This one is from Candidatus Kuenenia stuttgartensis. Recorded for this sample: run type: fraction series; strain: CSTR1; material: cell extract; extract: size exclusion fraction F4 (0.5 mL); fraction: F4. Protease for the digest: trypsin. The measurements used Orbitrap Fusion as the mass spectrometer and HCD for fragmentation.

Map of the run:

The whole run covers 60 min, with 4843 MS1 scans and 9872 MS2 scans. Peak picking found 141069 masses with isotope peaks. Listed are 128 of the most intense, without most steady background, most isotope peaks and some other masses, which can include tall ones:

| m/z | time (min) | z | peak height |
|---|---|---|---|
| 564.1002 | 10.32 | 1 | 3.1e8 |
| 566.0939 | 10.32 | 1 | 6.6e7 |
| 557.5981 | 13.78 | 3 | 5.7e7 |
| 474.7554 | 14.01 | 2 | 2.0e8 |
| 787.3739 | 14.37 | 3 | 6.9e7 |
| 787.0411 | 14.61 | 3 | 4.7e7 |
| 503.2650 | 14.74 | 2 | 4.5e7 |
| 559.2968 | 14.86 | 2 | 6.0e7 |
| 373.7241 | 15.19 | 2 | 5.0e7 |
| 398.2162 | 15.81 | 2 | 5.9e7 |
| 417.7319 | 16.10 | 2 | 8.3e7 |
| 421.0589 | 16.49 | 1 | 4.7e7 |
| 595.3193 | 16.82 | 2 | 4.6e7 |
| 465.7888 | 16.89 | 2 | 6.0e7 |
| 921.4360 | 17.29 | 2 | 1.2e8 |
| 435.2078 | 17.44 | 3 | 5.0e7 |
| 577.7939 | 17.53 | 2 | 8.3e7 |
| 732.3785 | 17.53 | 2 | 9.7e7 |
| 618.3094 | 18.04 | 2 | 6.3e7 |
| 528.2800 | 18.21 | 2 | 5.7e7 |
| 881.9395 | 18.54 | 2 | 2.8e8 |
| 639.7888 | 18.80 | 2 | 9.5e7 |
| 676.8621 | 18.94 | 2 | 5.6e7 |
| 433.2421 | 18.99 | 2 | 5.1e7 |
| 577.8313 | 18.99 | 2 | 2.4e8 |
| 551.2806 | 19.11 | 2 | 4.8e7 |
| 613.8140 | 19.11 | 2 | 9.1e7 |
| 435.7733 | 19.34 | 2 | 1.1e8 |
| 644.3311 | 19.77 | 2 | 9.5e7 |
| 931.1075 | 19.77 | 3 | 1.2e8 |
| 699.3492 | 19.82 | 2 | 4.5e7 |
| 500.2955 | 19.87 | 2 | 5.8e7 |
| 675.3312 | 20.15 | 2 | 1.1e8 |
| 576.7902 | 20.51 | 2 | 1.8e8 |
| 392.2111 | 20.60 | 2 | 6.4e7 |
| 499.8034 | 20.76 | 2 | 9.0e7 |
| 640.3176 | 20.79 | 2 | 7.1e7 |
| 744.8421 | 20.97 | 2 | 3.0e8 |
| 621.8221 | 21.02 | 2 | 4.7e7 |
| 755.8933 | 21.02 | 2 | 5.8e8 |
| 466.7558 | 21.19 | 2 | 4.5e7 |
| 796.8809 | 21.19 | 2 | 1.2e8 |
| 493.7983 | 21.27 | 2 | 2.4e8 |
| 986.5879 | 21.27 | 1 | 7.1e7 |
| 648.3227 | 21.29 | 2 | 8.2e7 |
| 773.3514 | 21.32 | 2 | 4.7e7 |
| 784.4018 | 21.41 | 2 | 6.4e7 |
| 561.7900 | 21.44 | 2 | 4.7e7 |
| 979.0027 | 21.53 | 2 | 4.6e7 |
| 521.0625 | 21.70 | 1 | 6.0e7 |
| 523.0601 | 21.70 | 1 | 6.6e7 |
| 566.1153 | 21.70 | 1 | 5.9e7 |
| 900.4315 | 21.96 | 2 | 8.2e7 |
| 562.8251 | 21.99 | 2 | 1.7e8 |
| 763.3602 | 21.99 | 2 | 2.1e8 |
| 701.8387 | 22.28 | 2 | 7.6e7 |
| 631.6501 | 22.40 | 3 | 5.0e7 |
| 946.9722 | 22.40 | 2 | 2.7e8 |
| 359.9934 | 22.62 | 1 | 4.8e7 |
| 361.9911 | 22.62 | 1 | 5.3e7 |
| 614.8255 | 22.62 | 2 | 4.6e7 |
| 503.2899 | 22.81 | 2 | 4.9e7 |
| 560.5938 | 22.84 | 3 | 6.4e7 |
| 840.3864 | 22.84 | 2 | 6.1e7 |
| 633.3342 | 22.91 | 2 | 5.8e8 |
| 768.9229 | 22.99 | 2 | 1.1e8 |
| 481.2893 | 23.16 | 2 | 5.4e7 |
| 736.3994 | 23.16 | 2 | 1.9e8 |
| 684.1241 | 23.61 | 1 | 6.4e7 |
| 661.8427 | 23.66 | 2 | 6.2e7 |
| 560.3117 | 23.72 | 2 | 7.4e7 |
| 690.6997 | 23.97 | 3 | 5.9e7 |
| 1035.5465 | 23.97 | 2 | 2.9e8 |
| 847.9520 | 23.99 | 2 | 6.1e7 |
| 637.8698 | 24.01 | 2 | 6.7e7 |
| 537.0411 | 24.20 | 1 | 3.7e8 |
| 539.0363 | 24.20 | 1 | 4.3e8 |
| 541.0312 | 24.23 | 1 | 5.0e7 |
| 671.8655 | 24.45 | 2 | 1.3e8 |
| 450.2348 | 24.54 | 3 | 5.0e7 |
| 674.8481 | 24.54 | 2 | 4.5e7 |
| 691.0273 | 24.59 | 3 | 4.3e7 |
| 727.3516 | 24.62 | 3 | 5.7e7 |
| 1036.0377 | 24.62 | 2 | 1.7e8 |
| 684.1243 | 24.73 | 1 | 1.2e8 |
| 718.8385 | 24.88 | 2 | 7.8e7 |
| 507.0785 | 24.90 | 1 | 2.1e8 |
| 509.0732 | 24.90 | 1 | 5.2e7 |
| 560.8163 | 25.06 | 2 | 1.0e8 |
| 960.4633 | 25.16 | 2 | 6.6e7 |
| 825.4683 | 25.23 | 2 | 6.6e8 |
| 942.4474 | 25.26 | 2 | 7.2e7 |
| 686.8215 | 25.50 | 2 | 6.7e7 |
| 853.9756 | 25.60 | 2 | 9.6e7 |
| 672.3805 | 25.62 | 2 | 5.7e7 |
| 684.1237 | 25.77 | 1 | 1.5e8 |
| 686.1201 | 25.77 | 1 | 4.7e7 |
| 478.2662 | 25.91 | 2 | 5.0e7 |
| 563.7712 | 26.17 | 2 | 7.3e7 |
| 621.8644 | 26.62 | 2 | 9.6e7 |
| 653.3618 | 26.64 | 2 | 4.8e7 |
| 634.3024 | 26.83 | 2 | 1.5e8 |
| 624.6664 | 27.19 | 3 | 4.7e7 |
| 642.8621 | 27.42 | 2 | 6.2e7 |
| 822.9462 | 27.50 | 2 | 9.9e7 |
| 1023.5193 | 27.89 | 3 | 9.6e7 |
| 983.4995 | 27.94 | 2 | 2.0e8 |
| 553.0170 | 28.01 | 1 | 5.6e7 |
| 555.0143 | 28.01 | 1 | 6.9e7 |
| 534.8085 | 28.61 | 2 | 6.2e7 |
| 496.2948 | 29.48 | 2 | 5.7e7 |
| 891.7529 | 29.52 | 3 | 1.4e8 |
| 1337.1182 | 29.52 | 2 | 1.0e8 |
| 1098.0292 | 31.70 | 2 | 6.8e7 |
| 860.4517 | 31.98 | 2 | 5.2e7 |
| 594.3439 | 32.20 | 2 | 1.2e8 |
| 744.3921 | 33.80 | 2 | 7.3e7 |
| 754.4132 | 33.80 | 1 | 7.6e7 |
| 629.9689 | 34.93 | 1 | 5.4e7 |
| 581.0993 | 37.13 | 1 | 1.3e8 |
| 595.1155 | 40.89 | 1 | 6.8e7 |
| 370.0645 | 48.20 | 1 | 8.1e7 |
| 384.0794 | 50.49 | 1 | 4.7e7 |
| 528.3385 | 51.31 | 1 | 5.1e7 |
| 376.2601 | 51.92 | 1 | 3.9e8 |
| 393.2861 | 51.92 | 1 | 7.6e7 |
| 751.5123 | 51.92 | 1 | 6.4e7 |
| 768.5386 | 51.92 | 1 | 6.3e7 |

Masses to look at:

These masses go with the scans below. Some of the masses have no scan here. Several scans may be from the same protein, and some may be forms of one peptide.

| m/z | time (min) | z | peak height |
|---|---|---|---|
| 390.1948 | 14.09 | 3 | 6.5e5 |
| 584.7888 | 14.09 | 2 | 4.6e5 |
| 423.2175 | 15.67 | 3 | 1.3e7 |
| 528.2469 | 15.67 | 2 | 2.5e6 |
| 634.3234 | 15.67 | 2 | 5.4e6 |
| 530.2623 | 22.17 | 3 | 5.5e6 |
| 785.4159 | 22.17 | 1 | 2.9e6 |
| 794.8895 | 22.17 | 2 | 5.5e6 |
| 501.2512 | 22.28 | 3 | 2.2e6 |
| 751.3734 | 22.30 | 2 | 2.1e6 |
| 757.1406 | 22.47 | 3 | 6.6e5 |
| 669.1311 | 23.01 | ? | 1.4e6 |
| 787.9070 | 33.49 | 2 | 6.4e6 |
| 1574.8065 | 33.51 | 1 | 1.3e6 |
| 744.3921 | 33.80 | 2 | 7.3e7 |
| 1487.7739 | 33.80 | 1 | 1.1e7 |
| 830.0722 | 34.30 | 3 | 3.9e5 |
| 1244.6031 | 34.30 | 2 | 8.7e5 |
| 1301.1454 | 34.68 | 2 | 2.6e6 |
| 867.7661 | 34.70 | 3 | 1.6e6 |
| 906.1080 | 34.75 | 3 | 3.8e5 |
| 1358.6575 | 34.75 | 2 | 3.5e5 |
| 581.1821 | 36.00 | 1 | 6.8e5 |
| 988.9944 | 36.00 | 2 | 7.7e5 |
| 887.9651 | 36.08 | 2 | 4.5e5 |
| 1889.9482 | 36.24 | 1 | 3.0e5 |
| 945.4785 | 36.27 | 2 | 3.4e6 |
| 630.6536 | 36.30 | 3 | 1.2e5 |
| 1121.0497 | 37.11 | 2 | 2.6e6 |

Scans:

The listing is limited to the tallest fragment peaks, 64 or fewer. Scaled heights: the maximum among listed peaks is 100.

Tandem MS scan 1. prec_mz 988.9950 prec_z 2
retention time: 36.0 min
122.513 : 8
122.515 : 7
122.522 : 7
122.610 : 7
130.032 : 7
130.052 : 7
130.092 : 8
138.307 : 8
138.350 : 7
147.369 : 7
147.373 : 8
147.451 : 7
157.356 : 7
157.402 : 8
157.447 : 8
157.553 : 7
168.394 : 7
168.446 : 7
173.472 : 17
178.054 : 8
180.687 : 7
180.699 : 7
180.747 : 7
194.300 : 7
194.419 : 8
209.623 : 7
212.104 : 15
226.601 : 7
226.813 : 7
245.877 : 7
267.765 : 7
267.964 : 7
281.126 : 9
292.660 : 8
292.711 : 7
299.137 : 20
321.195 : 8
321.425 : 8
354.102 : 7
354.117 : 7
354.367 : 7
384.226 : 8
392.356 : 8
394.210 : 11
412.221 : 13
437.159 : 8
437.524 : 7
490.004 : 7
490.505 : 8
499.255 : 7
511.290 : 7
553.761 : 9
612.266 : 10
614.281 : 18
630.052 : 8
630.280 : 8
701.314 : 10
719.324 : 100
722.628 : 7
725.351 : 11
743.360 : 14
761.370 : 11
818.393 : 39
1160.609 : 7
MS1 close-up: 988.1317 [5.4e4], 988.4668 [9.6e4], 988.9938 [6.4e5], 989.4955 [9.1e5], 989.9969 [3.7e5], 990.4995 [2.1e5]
Peptide call: ISSTDGSLIWVVPNSLSDS (prob. 60%)
Peak annotations:
281.126  int PNS-H2O
299.137  int PNS
412.221  int PNSL
499.255  int PNSLS
614.281  int PNSLSD
630.280  b7-H2O
701.314  y7-H2O
719.324  y7
743.360  b8-H2O
761.370  b8
818.393  y8

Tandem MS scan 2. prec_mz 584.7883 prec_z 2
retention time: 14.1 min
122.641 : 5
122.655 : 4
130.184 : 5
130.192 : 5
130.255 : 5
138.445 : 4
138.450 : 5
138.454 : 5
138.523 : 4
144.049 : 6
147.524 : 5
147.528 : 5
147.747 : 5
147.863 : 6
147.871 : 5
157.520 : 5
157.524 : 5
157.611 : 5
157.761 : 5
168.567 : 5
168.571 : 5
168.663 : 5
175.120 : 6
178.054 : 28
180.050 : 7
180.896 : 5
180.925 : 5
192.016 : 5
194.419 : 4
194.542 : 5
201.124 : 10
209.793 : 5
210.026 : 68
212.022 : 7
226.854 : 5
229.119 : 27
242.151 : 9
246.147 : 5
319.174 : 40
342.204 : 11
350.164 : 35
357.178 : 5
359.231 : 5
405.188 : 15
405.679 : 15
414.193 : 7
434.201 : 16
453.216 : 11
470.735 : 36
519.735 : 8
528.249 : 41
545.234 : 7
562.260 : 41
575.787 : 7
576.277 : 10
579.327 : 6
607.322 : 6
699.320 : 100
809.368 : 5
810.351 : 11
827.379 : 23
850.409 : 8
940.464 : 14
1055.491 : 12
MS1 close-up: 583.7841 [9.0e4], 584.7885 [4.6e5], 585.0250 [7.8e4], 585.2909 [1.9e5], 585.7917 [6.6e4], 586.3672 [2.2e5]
Peptide call: IDLQHQDGSR (prob. 99%)
Peak annotations:
175.120  y1
201.124  a2
229.119  b2
242.151  int LQ
319.174  y3
342.204  b3
350.164  y6(2+)
357.178  int DLQ
405.188  y7-H2O(2+)
405.679  y7-NH3(2+)
414.193  y7(2+)
434.201  y4
470.735  y8(2+)
519.735  y9-NH3(2+)
528.249  y9(2+)
545.234  y5-NH3
562.260  y5
575.787  p-H2O(2+)
576.277  p-NH3(2+)
579.327  a5
607.322  b5
699.320  y6
809.368  y7-H2O
810.351  y7-NH3
827.379  y7
850.409  b7
940.464  y8
1055.491  y9

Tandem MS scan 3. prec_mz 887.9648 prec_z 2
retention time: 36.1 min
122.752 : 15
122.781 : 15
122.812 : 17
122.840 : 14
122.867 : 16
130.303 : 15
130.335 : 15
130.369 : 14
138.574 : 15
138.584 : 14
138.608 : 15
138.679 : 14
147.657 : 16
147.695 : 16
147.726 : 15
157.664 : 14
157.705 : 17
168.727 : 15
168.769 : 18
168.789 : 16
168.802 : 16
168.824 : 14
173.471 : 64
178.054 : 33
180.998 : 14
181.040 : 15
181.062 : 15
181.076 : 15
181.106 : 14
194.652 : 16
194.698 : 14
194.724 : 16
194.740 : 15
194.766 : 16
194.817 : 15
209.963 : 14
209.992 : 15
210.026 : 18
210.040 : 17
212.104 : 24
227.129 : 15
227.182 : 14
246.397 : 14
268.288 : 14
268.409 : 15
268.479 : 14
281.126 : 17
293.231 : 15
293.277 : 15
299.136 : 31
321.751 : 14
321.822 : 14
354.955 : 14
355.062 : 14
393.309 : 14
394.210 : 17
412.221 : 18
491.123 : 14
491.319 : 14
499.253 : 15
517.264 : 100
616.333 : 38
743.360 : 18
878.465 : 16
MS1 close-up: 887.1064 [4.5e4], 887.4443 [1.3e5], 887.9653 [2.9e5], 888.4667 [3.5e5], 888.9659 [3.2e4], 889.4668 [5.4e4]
Peptide call: ISSTDGSLIWVVPNSLS (prob. 60%)
Peak annotations:
499.253  y5-H2O
517.264  y5
616.333  y6
743.360  b8-H2O

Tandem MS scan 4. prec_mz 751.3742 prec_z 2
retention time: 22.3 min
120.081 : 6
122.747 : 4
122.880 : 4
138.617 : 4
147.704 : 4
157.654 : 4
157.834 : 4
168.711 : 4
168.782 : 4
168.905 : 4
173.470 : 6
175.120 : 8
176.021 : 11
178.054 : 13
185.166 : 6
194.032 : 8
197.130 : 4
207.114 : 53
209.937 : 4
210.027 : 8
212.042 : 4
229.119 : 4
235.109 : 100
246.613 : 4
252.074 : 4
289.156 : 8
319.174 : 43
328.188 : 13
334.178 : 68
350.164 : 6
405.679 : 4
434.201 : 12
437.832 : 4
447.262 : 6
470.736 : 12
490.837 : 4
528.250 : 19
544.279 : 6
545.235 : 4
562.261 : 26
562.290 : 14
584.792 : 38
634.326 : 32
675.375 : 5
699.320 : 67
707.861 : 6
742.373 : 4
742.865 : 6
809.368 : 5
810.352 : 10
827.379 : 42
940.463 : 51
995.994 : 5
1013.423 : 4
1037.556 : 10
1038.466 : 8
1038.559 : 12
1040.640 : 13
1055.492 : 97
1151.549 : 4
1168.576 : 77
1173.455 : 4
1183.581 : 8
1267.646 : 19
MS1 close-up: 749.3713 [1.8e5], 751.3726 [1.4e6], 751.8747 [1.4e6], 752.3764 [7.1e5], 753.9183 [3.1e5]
Against scan 2, this peptide measures about 333.17 Da heavier. Shared peaks include that scan's y5, y6, y6(2+), y7, y8, y8(2+), y9 and y9(2+). Shifted by that mass: scan 2's b2 to 562.290 (b5 here), b3 to 675.375 (b6 here), b7 to 1183.581 (b10 here).
Peptide call: SFVIDLQHQDGSR (prob. 99%)
Peak annotations:
120.081  Imm-F
175.120  y1
207.114  a2
229.119  int ID
235.109  b2
319.174  y3
328.188  int VID
334.178  b3
350.164  y6(2+)
405.679  y7-NH3(2+)
434.201  y4
447.262  b4
470.736  y8(2+)
528.250  y9(2+)
544.279  b5-H2O
545.235  y5-NH3
562.261  y5
562.290  b5
584.792  y10(2+)
634.326  y11(2+)
675.375  b6
699.320  y6
707.861  y12(2+)
742.373  p-H2O(2+)
742.865  p-NH3(2+)
809.368  y7-H2O
810.352  y7-NH3
827.379  y7
940.463  y8
1038.466  y9-NH3
1055.492  y9
1151.549  y10-NH3
1168.576  y10
1183.581  b10
1267.646  y11

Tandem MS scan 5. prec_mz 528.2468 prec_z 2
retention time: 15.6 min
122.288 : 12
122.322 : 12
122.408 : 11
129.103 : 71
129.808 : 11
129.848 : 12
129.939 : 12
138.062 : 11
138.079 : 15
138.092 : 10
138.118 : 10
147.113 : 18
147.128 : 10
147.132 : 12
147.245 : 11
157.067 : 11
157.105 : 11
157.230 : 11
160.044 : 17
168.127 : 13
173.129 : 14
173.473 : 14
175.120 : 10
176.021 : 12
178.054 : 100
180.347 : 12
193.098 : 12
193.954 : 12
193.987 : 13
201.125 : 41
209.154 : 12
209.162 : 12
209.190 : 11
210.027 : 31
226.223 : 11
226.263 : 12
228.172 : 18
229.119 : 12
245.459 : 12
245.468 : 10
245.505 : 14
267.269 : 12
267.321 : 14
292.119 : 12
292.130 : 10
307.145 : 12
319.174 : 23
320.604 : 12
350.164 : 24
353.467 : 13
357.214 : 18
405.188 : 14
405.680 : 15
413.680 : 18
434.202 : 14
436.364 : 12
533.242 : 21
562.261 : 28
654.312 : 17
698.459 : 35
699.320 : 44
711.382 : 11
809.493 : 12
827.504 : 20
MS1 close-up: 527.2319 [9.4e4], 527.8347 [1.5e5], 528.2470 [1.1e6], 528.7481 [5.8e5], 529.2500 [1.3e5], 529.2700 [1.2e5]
Compared with scan 2, the neutral mass is about 113.08 Da lighter. The peaks in common include that scan's y1, y3, y4, y5, y6 and y6(2+). Moved by the same mass: scan 2's b3 to 229.119 (b2 here).
Peptide call: DLQHQDGSR (prob. 99%)
Peak annotations:
175.120  y1
201.125  a2
229.119  b2
319.174  y3
350.164  y6(2+)
405.188  y7-H2O(2+)
405.680  y7-NH3(2+)
434.202  y4
562.261  y5
699.320  y6

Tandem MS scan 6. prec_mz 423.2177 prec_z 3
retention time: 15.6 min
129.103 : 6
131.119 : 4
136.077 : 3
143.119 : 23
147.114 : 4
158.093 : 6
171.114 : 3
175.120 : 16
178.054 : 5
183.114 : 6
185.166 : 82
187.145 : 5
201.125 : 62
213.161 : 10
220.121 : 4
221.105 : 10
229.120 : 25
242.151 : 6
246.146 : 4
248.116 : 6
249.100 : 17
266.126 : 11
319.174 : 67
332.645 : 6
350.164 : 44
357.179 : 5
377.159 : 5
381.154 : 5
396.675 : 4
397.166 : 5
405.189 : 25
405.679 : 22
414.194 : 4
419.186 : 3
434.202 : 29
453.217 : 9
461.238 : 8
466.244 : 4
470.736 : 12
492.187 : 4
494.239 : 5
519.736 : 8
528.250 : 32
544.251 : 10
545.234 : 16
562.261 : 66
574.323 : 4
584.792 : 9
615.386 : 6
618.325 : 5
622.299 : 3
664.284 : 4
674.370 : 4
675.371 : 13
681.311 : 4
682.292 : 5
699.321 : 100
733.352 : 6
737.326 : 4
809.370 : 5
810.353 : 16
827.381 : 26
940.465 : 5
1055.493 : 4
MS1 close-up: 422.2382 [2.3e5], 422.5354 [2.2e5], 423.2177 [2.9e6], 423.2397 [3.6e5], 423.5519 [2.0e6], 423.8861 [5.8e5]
Relative to scan 2, the neutral mass is about 99.07 Da heavier. Recurring here: that scan's y6, y6(2+), y7, y7(2+), y8, y8(2+), y9 and y9(2+).
Peptide call: VIDLQHQDGSR (prob. 99%)
Peak annotations:
158.093  y1-NH3
175.120  y1
185.166  a2
201.125  int ID-CO
213.161  b2
229.120  int ID
242.151  int LQ
266.126  int QH
319.174  y3
350.164  y6(2+)
357.179  int DLQ
381.154  int HQD
405.189  y7-H2O(2+)
405.679  y7-NH3(2+)
414.194  y7(2+)
434.202  y4
470.736  y8(2+)
494.239  int DLQH
519.736  y9-NH3(2+)
528.250  y9(2+)
544.251  y5-H2O
545.234  y5-NH3
562.261  y5
584.792  y10(2+)
681.311  y6-H2O
682.292  y6-NH3
699.321  y6
809.370  y7-H2O
810.353  y7-NH3
827.381  y7
940.465  y8
1055.493  y9

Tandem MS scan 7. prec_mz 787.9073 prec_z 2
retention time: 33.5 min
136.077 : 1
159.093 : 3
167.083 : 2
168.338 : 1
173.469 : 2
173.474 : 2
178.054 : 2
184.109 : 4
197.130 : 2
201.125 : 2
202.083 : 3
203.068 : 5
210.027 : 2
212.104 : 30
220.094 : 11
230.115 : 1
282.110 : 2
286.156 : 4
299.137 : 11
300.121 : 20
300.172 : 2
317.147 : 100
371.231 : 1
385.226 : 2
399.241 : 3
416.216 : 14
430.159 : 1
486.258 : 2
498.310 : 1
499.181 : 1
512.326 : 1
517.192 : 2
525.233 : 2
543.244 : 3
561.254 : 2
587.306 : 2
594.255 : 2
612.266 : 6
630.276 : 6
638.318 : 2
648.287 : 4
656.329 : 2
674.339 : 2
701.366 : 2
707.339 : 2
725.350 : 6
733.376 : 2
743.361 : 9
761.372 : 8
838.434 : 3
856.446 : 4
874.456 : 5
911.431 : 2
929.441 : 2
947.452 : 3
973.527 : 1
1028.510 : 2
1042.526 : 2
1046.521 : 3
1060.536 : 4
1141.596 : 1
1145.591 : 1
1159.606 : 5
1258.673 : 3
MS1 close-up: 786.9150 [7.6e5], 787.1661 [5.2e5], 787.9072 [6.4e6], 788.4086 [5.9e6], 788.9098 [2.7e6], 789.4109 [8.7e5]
Peptide call: ISSTDGSLIWVVPNS (prob. 99%)
Peak annotations:
159.093  Imm-W
184.109  int PN-CO
197.130  int VP
201.125  b2
202.083  y2-H2O
203.068  y2-NH3
212.104  int PN
220.094  y2
286.156  int WV
299.137  y3-H2O
300.121  y3-NH3
300.172  int IW
317.147  y3
371.231  int GSLI
385.226  int WVV
399.241  int IWV
416.216  y4
498.310  int IWVV
512.326  int LIWV
543.244  b6-H2O
561.254  b6
630.276  b7-H2O
648.287  b7
701.366  y6
733.376  a8
743.361  b8-H2O
761.372  b8
856.446  b9-H2O
874.456  b9
1042.526  b10-H2O
1060.536  b10
1141.596  b11-H2O
1159.606  b11
1258.673  b12

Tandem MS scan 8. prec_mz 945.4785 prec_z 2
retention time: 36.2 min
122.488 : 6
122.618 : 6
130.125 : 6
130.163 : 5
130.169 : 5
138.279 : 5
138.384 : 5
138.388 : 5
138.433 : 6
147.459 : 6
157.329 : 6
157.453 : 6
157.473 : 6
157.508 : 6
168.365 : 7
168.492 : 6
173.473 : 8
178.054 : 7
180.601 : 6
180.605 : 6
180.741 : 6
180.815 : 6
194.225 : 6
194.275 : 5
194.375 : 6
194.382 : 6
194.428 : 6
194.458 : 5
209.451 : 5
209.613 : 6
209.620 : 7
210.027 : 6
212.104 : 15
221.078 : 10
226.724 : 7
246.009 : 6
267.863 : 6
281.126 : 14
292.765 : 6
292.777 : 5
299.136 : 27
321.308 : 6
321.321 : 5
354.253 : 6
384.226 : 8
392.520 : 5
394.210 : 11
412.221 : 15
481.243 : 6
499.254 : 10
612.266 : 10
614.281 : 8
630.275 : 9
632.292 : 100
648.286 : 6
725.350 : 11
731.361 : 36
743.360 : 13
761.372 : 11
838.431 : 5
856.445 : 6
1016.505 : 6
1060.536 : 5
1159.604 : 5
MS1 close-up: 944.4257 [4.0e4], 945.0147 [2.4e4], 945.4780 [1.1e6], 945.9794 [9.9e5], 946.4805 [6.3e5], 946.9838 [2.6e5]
Relative to scan 7, this peptide measures about 315.14 Da heavier. The peaks in common include scan 7's b7, b8, b10 and b11. Shifted by that mass: that scan's y3 to 632.292 (y6 here), y4 to 731.361 (y7 here), y6 to 1016.505 (y9 here).
Peptide call: ISSTDGSLIWVVPNSLSD (prob. 90%)
Peak annotations:
221.078  y2
281.126  int PNS-H2O
299.136  int PNS
412.221  int PNSL
499.254  int PNSLS
614.281  y6-H2O
630.275  b7-H2O
632.292  y6
648.286  b7
731.361  y7
743.360  b8-H2O
761.372  b8
856.445  b9-H2O
1016.505  y9
1060.536  b10
1159.604  b11

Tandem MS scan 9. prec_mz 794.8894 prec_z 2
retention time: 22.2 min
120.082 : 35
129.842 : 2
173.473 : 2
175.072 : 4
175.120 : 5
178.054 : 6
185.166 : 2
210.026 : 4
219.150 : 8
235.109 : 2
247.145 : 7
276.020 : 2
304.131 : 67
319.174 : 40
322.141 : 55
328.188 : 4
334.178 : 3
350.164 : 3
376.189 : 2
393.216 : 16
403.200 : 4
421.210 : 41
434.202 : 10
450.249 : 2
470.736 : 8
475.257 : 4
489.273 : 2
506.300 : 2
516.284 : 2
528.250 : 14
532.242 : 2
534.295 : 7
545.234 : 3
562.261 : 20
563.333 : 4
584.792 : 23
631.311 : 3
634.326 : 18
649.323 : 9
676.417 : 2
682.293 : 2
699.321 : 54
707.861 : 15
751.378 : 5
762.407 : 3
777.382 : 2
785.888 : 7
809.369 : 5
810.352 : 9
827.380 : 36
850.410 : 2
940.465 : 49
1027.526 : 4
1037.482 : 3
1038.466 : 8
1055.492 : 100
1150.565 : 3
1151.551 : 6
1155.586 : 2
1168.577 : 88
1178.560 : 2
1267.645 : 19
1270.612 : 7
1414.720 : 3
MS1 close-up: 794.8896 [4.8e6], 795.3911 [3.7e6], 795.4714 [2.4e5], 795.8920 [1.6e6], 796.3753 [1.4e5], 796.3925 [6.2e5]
Relative to scan 4, this peptide measures about 87.03 Da heavier. Shared peaks include scan 4's y8(2+), y9, y9(2+), y10, y10(2+), y11, y11(2+) and y12(2+). Moved by the same mass: scan 4's b2 to 322.141 (b3 here), b3 to 421.210 (b4 here), b4 to 534.295 (b5 here), b5 to 649.323 (b6 here), b6 to 762.407 (b7 here).
Peptide call: SSFVIDLQHQDGSR (prob. 99%)
Peak annotations:
120.082  Imm-F
175.072  b2
175.120  y1
219.150  int FV-CO
235.109  int SF
247.145  int FV
304.131  b3-H2O
319.174  y3
322.141  b3
328.188  int VID
334.178  int SFV
393.216  a4
403.200  b4-H2O
421.210  b4
434.202  y4
470.736  y8(2+)
475.257  int FVID
506.300  a5
516.284  b5-H2O
528.250  y9(2+)
534.295  b5
545.234  y5-NH3
562.261  y5
584.792  y10(2+)
631.311  b6-H2O
634.326  y11(2+)
649.323  b6
682.293  y6-NH3
699.321  y6
707.861  y12(2+)
751.378  y13(2+)
762.407  b7
785.888  p-H2O(2+)
809.369  y7-H2O
810.352  y7-NH3
827.380  y7
940.465  y8
1027.526  b9
1037.482  y9-H2O
1038.466  y9-NH3
1055.492  y9
1150.565  y10-H2O
1151.551  y10-NH3
1155.586  b10
1168.577  y10
1267.645  y11
1270.612  b11
1414.720  y12

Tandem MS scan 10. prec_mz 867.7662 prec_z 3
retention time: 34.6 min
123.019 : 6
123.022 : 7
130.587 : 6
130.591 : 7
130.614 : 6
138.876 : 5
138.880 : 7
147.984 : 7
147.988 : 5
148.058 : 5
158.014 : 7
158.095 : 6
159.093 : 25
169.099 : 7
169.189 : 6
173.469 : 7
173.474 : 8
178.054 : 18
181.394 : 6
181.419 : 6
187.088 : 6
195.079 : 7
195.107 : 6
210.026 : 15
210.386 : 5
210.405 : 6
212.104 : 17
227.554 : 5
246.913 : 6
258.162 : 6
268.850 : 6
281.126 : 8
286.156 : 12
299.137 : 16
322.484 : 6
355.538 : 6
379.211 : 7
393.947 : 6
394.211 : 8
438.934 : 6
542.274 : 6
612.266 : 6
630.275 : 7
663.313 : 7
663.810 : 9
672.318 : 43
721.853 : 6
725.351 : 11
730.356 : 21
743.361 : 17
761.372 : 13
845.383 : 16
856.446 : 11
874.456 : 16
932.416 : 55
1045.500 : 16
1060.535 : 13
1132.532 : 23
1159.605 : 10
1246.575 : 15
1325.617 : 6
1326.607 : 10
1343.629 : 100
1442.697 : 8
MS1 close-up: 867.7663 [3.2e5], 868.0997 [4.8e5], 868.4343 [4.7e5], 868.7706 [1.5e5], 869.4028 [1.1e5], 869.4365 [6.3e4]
Against scan 8, this peptide measures about 711.33 Da heavier. Shared peaks include scan 8's b8, b10 and b11. Shifted by that mass: that scan's y2 to 932.416 (y8 here), y6 to 1343.629 (y12 here), y7 to 1442.697 (y13 here).
Peptide call: ISSTDGSLIWVVPNSLSDSTYGFR (prob. 99%)
Peak annotations:
158.095  y1-NH3
159.093  Imm-W
212.104  int PN
258.162  int WV-CO
281.126  int PNS-H2O
286.156  int WV
299.137  int PNS
379.211  y3
542.274  y4
630.275  b7-H2O
663.313  y12-H2O(2+)
663.810  y12-NH3(2+)
672.318  y12(2+)
721.853  y13(2+)
730.356  y6
743.361  b8-H2O
761.372  b8
845.383  y7
856.446  b9-H2O
874.456  b9
932.416  y8
1045.500  y9
1060.535  b10
1132.532  y10
1159.605  b11
1246.575  y11
1325.617  y12-H2O
1326.607  y12-NH3
1343.629  y12
1442.697  y13

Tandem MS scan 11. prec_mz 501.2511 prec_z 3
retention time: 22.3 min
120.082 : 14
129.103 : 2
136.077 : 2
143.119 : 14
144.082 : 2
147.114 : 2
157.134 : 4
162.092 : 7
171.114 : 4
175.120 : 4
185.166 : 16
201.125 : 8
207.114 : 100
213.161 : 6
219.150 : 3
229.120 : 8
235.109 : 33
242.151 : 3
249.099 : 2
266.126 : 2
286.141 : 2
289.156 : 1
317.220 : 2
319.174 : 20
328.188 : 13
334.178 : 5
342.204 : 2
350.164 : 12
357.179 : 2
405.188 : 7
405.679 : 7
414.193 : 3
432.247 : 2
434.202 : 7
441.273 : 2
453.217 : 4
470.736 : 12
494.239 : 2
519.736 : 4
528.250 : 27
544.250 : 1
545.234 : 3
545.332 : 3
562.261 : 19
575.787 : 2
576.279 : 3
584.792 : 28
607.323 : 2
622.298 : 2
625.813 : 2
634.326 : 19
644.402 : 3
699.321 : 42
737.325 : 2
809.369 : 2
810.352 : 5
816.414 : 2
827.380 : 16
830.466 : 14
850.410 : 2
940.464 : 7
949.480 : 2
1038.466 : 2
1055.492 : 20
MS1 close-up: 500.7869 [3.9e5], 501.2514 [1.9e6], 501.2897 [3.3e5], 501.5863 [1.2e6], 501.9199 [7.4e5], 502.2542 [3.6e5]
Same neutral mass as scan 4, at another charge and at about the same time. The peaks in common include that scan's y6(2+), y7, y8, y8(2+), y9, y9(2+), y10(2+) and y11(2+).
Peptide call: SFVIDLQHQDGSR (prob. 99%)
Peak annotations:
120.082  Imm-F
175.120  y1
185.166  int VI-CO
201.125  int ID-CO
207.114  a2
213.161  int VI
229.120  int ID
235.109  b2
242.151  int LQ
266.126  int QH
319.174  y3
328.188  int VID
334.178  b3
342.204  int IDL
350.164  y6(2+)
357.179  int DLQ
405.188  y7-H2O(2+)
405.679  y7-NH3(2+)
414.193  y7(2+)
434.202  y4
441.273  int VIDL
470.736  y8(2+)
494.239  int DLQH
519.736  y9-NH3(2+)
528.250  y9(2+)
544.250  y5-H2O
545.234  y5-NH3
562.261  y5
575.787  y10-H2O(2+)
576.279  y10-NH3(2+)
584.792  y10(2+)
625.813  y11-NH3(2+)
634.326  y11(2+)
699.321  y6
809.369  y7-H2O
810.352  y7-NH3
827.380  y7
940.464  y8
1038.466  y9-NH3
1055.492  y9

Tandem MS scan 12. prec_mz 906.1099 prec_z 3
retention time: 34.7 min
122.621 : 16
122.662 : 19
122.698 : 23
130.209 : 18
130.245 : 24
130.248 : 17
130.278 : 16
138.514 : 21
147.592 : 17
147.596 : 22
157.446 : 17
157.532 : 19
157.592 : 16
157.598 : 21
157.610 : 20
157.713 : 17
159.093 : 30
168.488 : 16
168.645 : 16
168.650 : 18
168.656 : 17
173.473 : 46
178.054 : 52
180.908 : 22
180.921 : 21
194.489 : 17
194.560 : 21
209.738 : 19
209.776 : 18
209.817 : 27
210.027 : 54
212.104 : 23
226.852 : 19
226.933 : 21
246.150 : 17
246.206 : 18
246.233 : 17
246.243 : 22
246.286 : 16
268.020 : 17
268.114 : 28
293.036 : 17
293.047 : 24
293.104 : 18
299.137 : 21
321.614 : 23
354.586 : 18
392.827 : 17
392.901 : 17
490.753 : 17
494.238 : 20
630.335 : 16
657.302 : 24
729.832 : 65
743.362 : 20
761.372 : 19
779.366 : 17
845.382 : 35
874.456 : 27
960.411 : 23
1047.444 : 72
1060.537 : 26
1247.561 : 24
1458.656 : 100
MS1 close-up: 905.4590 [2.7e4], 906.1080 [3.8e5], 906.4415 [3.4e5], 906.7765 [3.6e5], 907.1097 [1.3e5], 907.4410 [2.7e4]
Compared with scan 10, this peptide measures about 115.03 Da heavier. Shared peaks include scan 10's b8, b9 and b10. Shifted by that mass: that scan's y3 to 494.238 (y4 here), y4 to 657.302 (y5 here), y6 to 845.382 (y7 here), y7 to 960.411 (y8 here), y8 to 1047.444 (y9 here).
Peptide call: ISSTDGSLIWVVPNSLSDSTYGFRD (prob. 90%)
Peak annotations:
159.093  Imm-W
299.137  int PNS
494.238  y4
657.302  y5
729.832  y13(2+)
743.362  b8-H2O
761.372  b8
779.366  y14(2+)
845.382  y7
874.456  b9
960.411  y8
1047.444  y9
1060.537  b10
1247.561  y11
1458.656  y13

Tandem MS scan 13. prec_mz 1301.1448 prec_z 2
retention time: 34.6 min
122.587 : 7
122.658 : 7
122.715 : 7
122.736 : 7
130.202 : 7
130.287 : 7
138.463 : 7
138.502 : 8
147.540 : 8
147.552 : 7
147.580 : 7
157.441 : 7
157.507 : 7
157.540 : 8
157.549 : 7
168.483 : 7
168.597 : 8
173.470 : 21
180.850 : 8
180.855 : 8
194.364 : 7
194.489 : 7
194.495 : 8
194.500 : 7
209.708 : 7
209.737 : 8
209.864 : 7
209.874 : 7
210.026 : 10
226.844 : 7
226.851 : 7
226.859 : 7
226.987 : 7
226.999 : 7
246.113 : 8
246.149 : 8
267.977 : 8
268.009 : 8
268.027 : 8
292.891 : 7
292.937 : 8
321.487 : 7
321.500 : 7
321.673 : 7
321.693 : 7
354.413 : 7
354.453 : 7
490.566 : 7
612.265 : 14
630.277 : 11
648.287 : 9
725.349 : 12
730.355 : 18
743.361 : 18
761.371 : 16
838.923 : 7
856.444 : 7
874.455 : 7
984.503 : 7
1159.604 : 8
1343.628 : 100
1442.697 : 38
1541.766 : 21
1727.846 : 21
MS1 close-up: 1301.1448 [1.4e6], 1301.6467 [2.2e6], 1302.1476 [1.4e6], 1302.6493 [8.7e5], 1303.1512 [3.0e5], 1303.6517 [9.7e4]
Same neutral mass as scan 10, at another charge and at about the same time. The peaks in common include scan 10's b8, b9, b11, y6, y12 and y13.
Peptide call: ISSTDGSLIWVVPNSLSDSTYGFR (prob. 90%)
Peak annotations:
630.277  b7-H2O
648.287  b7
730.355  y6
743.361  b8-H2O
761.371  b8
856.444  b9-H2O
874.455  b9
1159.604  b11
1343.628  y12
1442.697  y13
1541.766  y14
1727.846  y15

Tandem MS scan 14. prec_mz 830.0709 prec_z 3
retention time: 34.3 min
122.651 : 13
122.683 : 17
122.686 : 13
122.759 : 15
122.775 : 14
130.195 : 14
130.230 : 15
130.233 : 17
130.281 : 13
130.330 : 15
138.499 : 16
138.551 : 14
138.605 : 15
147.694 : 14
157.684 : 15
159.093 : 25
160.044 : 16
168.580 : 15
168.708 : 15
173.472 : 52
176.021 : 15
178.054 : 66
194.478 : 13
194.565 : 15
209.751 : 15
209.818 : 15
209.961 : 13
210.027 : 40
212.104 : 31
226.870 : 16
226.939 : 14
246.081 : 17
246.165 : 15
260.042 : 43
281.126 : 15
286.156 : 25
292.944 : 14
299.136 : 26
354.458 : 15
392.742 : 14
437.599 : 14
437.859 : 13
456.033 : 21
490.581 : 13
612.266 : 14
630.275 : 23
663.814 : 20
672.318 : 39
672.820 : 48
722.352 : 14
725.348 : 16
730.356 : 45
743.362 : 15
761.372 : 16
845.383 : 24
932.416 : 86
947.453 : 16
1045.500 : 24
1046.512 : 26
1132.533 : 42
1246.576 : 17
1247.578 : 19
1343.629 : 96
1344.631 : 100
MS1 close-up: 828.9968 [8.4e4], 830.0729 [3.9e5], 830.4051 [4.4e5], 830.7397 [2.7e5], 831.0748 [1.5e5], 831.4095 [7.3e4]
Against scan 13, the neutral mass is about 113.08 Da lighter. Shared peaks include that scan's y6 and y12. Moved by the same mass: scan 13's b9 to 761.372 (b8 here), b11 to 1046.512 (b10 here).
Peptide call: SSTDGSLIWVVPNSLSDSTYGFR (prob. 90%)
Peak annotations:
159.093  Imm-W
281.126  int PNS-H2O
299.136  int PNS
630.275  b7-H2O
672.318  y12(2+)
672.820  y12(2+) 13C
730.356  y6
743.362  b8-H2O
761.372  b8
845.383  y7
932.416  y8
947.453  b9
1045.500  y9
1046.512  b10
1132.533  y10
1246.576  y11
1247.578  y11 13C
1343.629  y12
1344.631  y12 13C

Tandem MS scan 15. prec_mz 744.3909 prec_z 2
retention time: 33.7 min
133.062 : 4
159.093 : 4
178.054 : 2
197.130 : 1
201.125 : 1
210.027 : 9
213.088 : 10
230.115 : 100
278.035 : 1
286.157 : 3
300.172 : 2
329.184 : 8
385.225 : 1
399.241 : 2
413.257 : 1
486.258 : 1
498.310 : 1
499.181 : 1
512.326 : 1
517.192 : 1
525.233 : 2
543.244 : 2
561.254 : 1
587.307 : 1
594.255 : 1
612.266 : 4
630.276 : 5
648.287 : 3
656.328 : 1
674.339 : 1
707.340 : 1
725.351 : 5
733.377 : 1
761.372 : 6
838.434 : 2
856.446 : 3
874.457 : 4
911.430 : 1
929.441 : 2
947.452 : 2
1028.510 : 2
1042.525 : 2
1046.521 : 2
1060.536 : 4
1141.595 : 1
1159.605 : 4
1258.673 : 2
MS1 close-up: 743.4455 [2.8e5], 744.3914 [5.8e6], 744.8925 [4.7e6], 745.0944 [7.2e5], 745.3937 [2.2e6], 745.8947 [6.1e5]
Compared with scan 7, this peptide measures about 87.03 Da lighter. Recurring here: scan 7's b2, b6, b7, b8, b9, b10, b11 and b12. Moved by the same mass: that scan's y2 to 133.062 (y1 here), y3 to 230.115 (y2 here), y4 to 329.184 (y3 here).
Peptide call: ISSTDGSLIWVVPN (prob. 99%)
Peak annotations:
133.062  y1
159.093  Imm-W
197.130  int VP
201.125  b2
213.088  y2-NH3
230.115  y2
286.157  int WV
300.172  int IW
329.184  y3
385.225  int WVV
399.241  int IWV
413.257  int LIW
498.310  int IWVV
512.326  int LIWV
543.244  b6-H2O
561.254  b6
630.276  b7-H2O
648.287  b7
733.377  a8
761.372  b8
856.446  b9-H2O
874.457  b9
1042.525  b10-H2O
1060.536  b10
1141.595  b11-H2O
1159.605  b11
1258.673  b12

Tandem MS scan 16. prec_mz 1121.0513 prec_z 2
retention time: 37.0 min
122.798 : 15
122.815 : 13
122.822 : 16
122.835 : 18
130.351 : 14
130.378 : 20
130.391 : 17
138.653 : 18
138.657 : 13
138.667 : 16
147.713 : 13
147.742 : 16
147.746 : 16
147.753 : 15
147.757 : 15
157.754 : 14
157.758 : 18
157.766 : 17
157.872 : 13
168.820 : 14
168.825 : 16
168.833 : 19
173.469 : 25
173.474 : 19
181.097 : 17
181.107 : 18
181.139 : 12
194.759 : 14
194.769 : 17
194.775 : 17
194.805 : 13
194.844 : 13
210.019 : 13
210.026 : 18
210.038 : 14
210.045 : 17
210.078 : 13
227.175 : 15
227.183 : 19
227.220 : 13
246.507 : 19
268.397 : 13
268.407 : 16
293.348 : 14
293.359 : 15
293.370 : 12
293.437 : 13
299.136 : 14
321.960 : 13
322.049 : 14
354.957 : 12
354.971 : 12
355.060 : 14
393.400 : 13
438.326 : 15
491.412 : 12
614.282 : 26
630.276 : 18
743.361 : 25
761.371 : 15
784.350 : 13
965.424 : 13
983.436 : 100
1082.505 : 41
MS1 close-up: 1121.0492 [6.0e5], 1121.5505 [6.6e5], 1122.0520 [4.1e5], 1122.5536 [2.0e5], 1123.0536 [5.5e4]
Compared with scan 8, the neutral mass is about 351.15 Da heavier. Shared peaks include scan 8's b8. Shifted by that mass: scan 8's y6 to 983.436 (y9 here), y7 to 1082.505 (y10 here).
Peptide call: ISSTDGSLIWVVPNSLSDSTY (prob. 60%)
Peak annotations:
630.276  b7-H2O
743.361  b8-H2O
761.371  b8
965.424  y9-H2O
983.436  y9
1082.505  y10

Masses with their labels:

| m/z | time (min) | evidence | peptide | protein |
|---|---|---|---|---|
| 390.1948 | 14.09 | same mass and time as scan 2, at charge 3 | IDLQHQDGSR | S-layer protein (A0A6G7GLF5) |
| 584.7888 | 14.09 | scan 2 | IDLQHQDGSR | S-layer protein (A0A6G7GLF5) |
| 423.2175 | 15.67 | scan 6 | VIDLQHQDGSR | S-layer protein (A0A6G7GLF5) |
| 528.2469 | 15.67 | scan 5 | DLQHQDGSR | S-layer protein (A0A6G7GLF5) |
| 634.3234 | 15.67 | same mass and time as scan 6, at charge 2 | VIDLQHQDGSR | S-layer protein (A0A6G7GLF5) |
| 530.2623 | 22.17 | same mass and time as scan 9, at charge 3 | SSFVIDLQHQDGSR | S-layer protein (A0A6G7GLF5) |
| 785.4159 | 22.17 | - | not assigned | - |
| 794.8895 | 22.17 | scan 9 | SSFVIDLQHQDGSR | S-layer protein (A0A6G7GLF5) |
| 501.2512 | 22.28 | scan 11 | SFVIDLQHQDGSR | S-layer protein (A0A6G7GLF5) |
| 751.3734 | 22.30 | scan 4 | SFVIDLQHQDGSR | S-layer protein (A0A6G7GLF5) |
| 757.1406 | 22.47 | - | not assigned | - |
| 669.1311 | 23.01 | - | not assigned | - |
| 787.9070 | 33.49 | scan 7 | ISSTDGSLIWVVPNS | S-layer protein (A0A6G7GLF5) |
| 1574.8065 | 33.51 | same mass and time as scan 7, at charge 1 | ISSTDGSLIWVVPNS | S-layer protein (A0A6G7GLF5) |
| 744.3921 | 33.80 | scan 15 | ISSTDGSLIWVVPN | S-layer protein (A0A6G7GLF5) |
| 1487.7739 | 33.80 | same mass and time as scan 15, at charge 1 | ISSTDGSLIWVVPN | S-layer protein (A0A6G7GLF5) |
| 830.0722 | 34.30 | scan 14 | SSTDGSLIWVVPNSLSDSTYGFR | S-layer protein (A0A6G7GLF5) |
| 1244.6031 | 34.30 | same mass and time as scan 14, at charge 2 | SSTDGSLIWVVPNSLSDSTYGFR | S-layer protein (A0A6G7GLF5) |
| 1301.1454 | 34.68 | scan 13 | ISSTDGSLIWVVPNSLSDSTYGFR | S-layer protein (A0A6G7GLF5) |
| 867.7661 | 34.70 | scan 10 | ISSTDGSLIWVVPNSLSDSTYGFR | S-layer protein (A0A6G7GLF5) |
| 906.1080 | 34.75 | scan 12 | ISSTDGSLIWVVPNSLSDSTYGFRD | S-layer protein (A0A6G7GLF5) |
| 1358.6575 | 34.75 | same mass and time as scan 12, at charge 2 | ISSTDGSLIWVVPNSLSDSTYGFRD | S-layer protein (A0A6G7GLF5) |
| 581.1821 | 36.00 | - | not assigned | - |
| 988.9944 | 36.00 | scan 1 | ISSTDGSLIWVVPNSLSDS (uncertain) | S-layer protein (A0A6G7GLF5), if the peptide is right |
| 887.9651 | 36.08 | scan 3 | ISSTDGSLIWVVPNSLS (uncertain) | S-layer protein (A0A6G7GLF5), if the peptide is right |
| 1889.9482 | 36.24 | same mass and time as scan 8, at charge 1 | ISSTDGSLIWVVPNSLSD | S-layer protein (A0A6G7GLF5) |
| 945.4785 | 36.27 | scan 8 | ISSTDGSLIWVVPNSLSD | S-layer protein (A0A6G7GLF5) |
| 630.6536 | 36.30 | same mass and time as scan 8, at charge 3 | ISSTDGSLIWVVPNSLSD | S-layer protein (A0A6G7GLF5) |
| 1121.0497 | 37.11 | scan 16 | ISSTDGSLIWVVPNSLSDSTY (uncertain) | S-layer protein (A0A6G7GLF5), if the peptide is right |

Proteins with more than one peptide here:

- Scans 2, 4, 5, 6, 7, 8, 9, 10, 11, 12, 13, 14 and 15: 11 peptides of S-layer protein (KsCSTR_09970, A0A6G7GLF5, Kuenenia stuttgartiensis). These scans cover residues 569-582 and 590-614 of its 1563 residues. Scans 1, 3 and 16 may belong here too.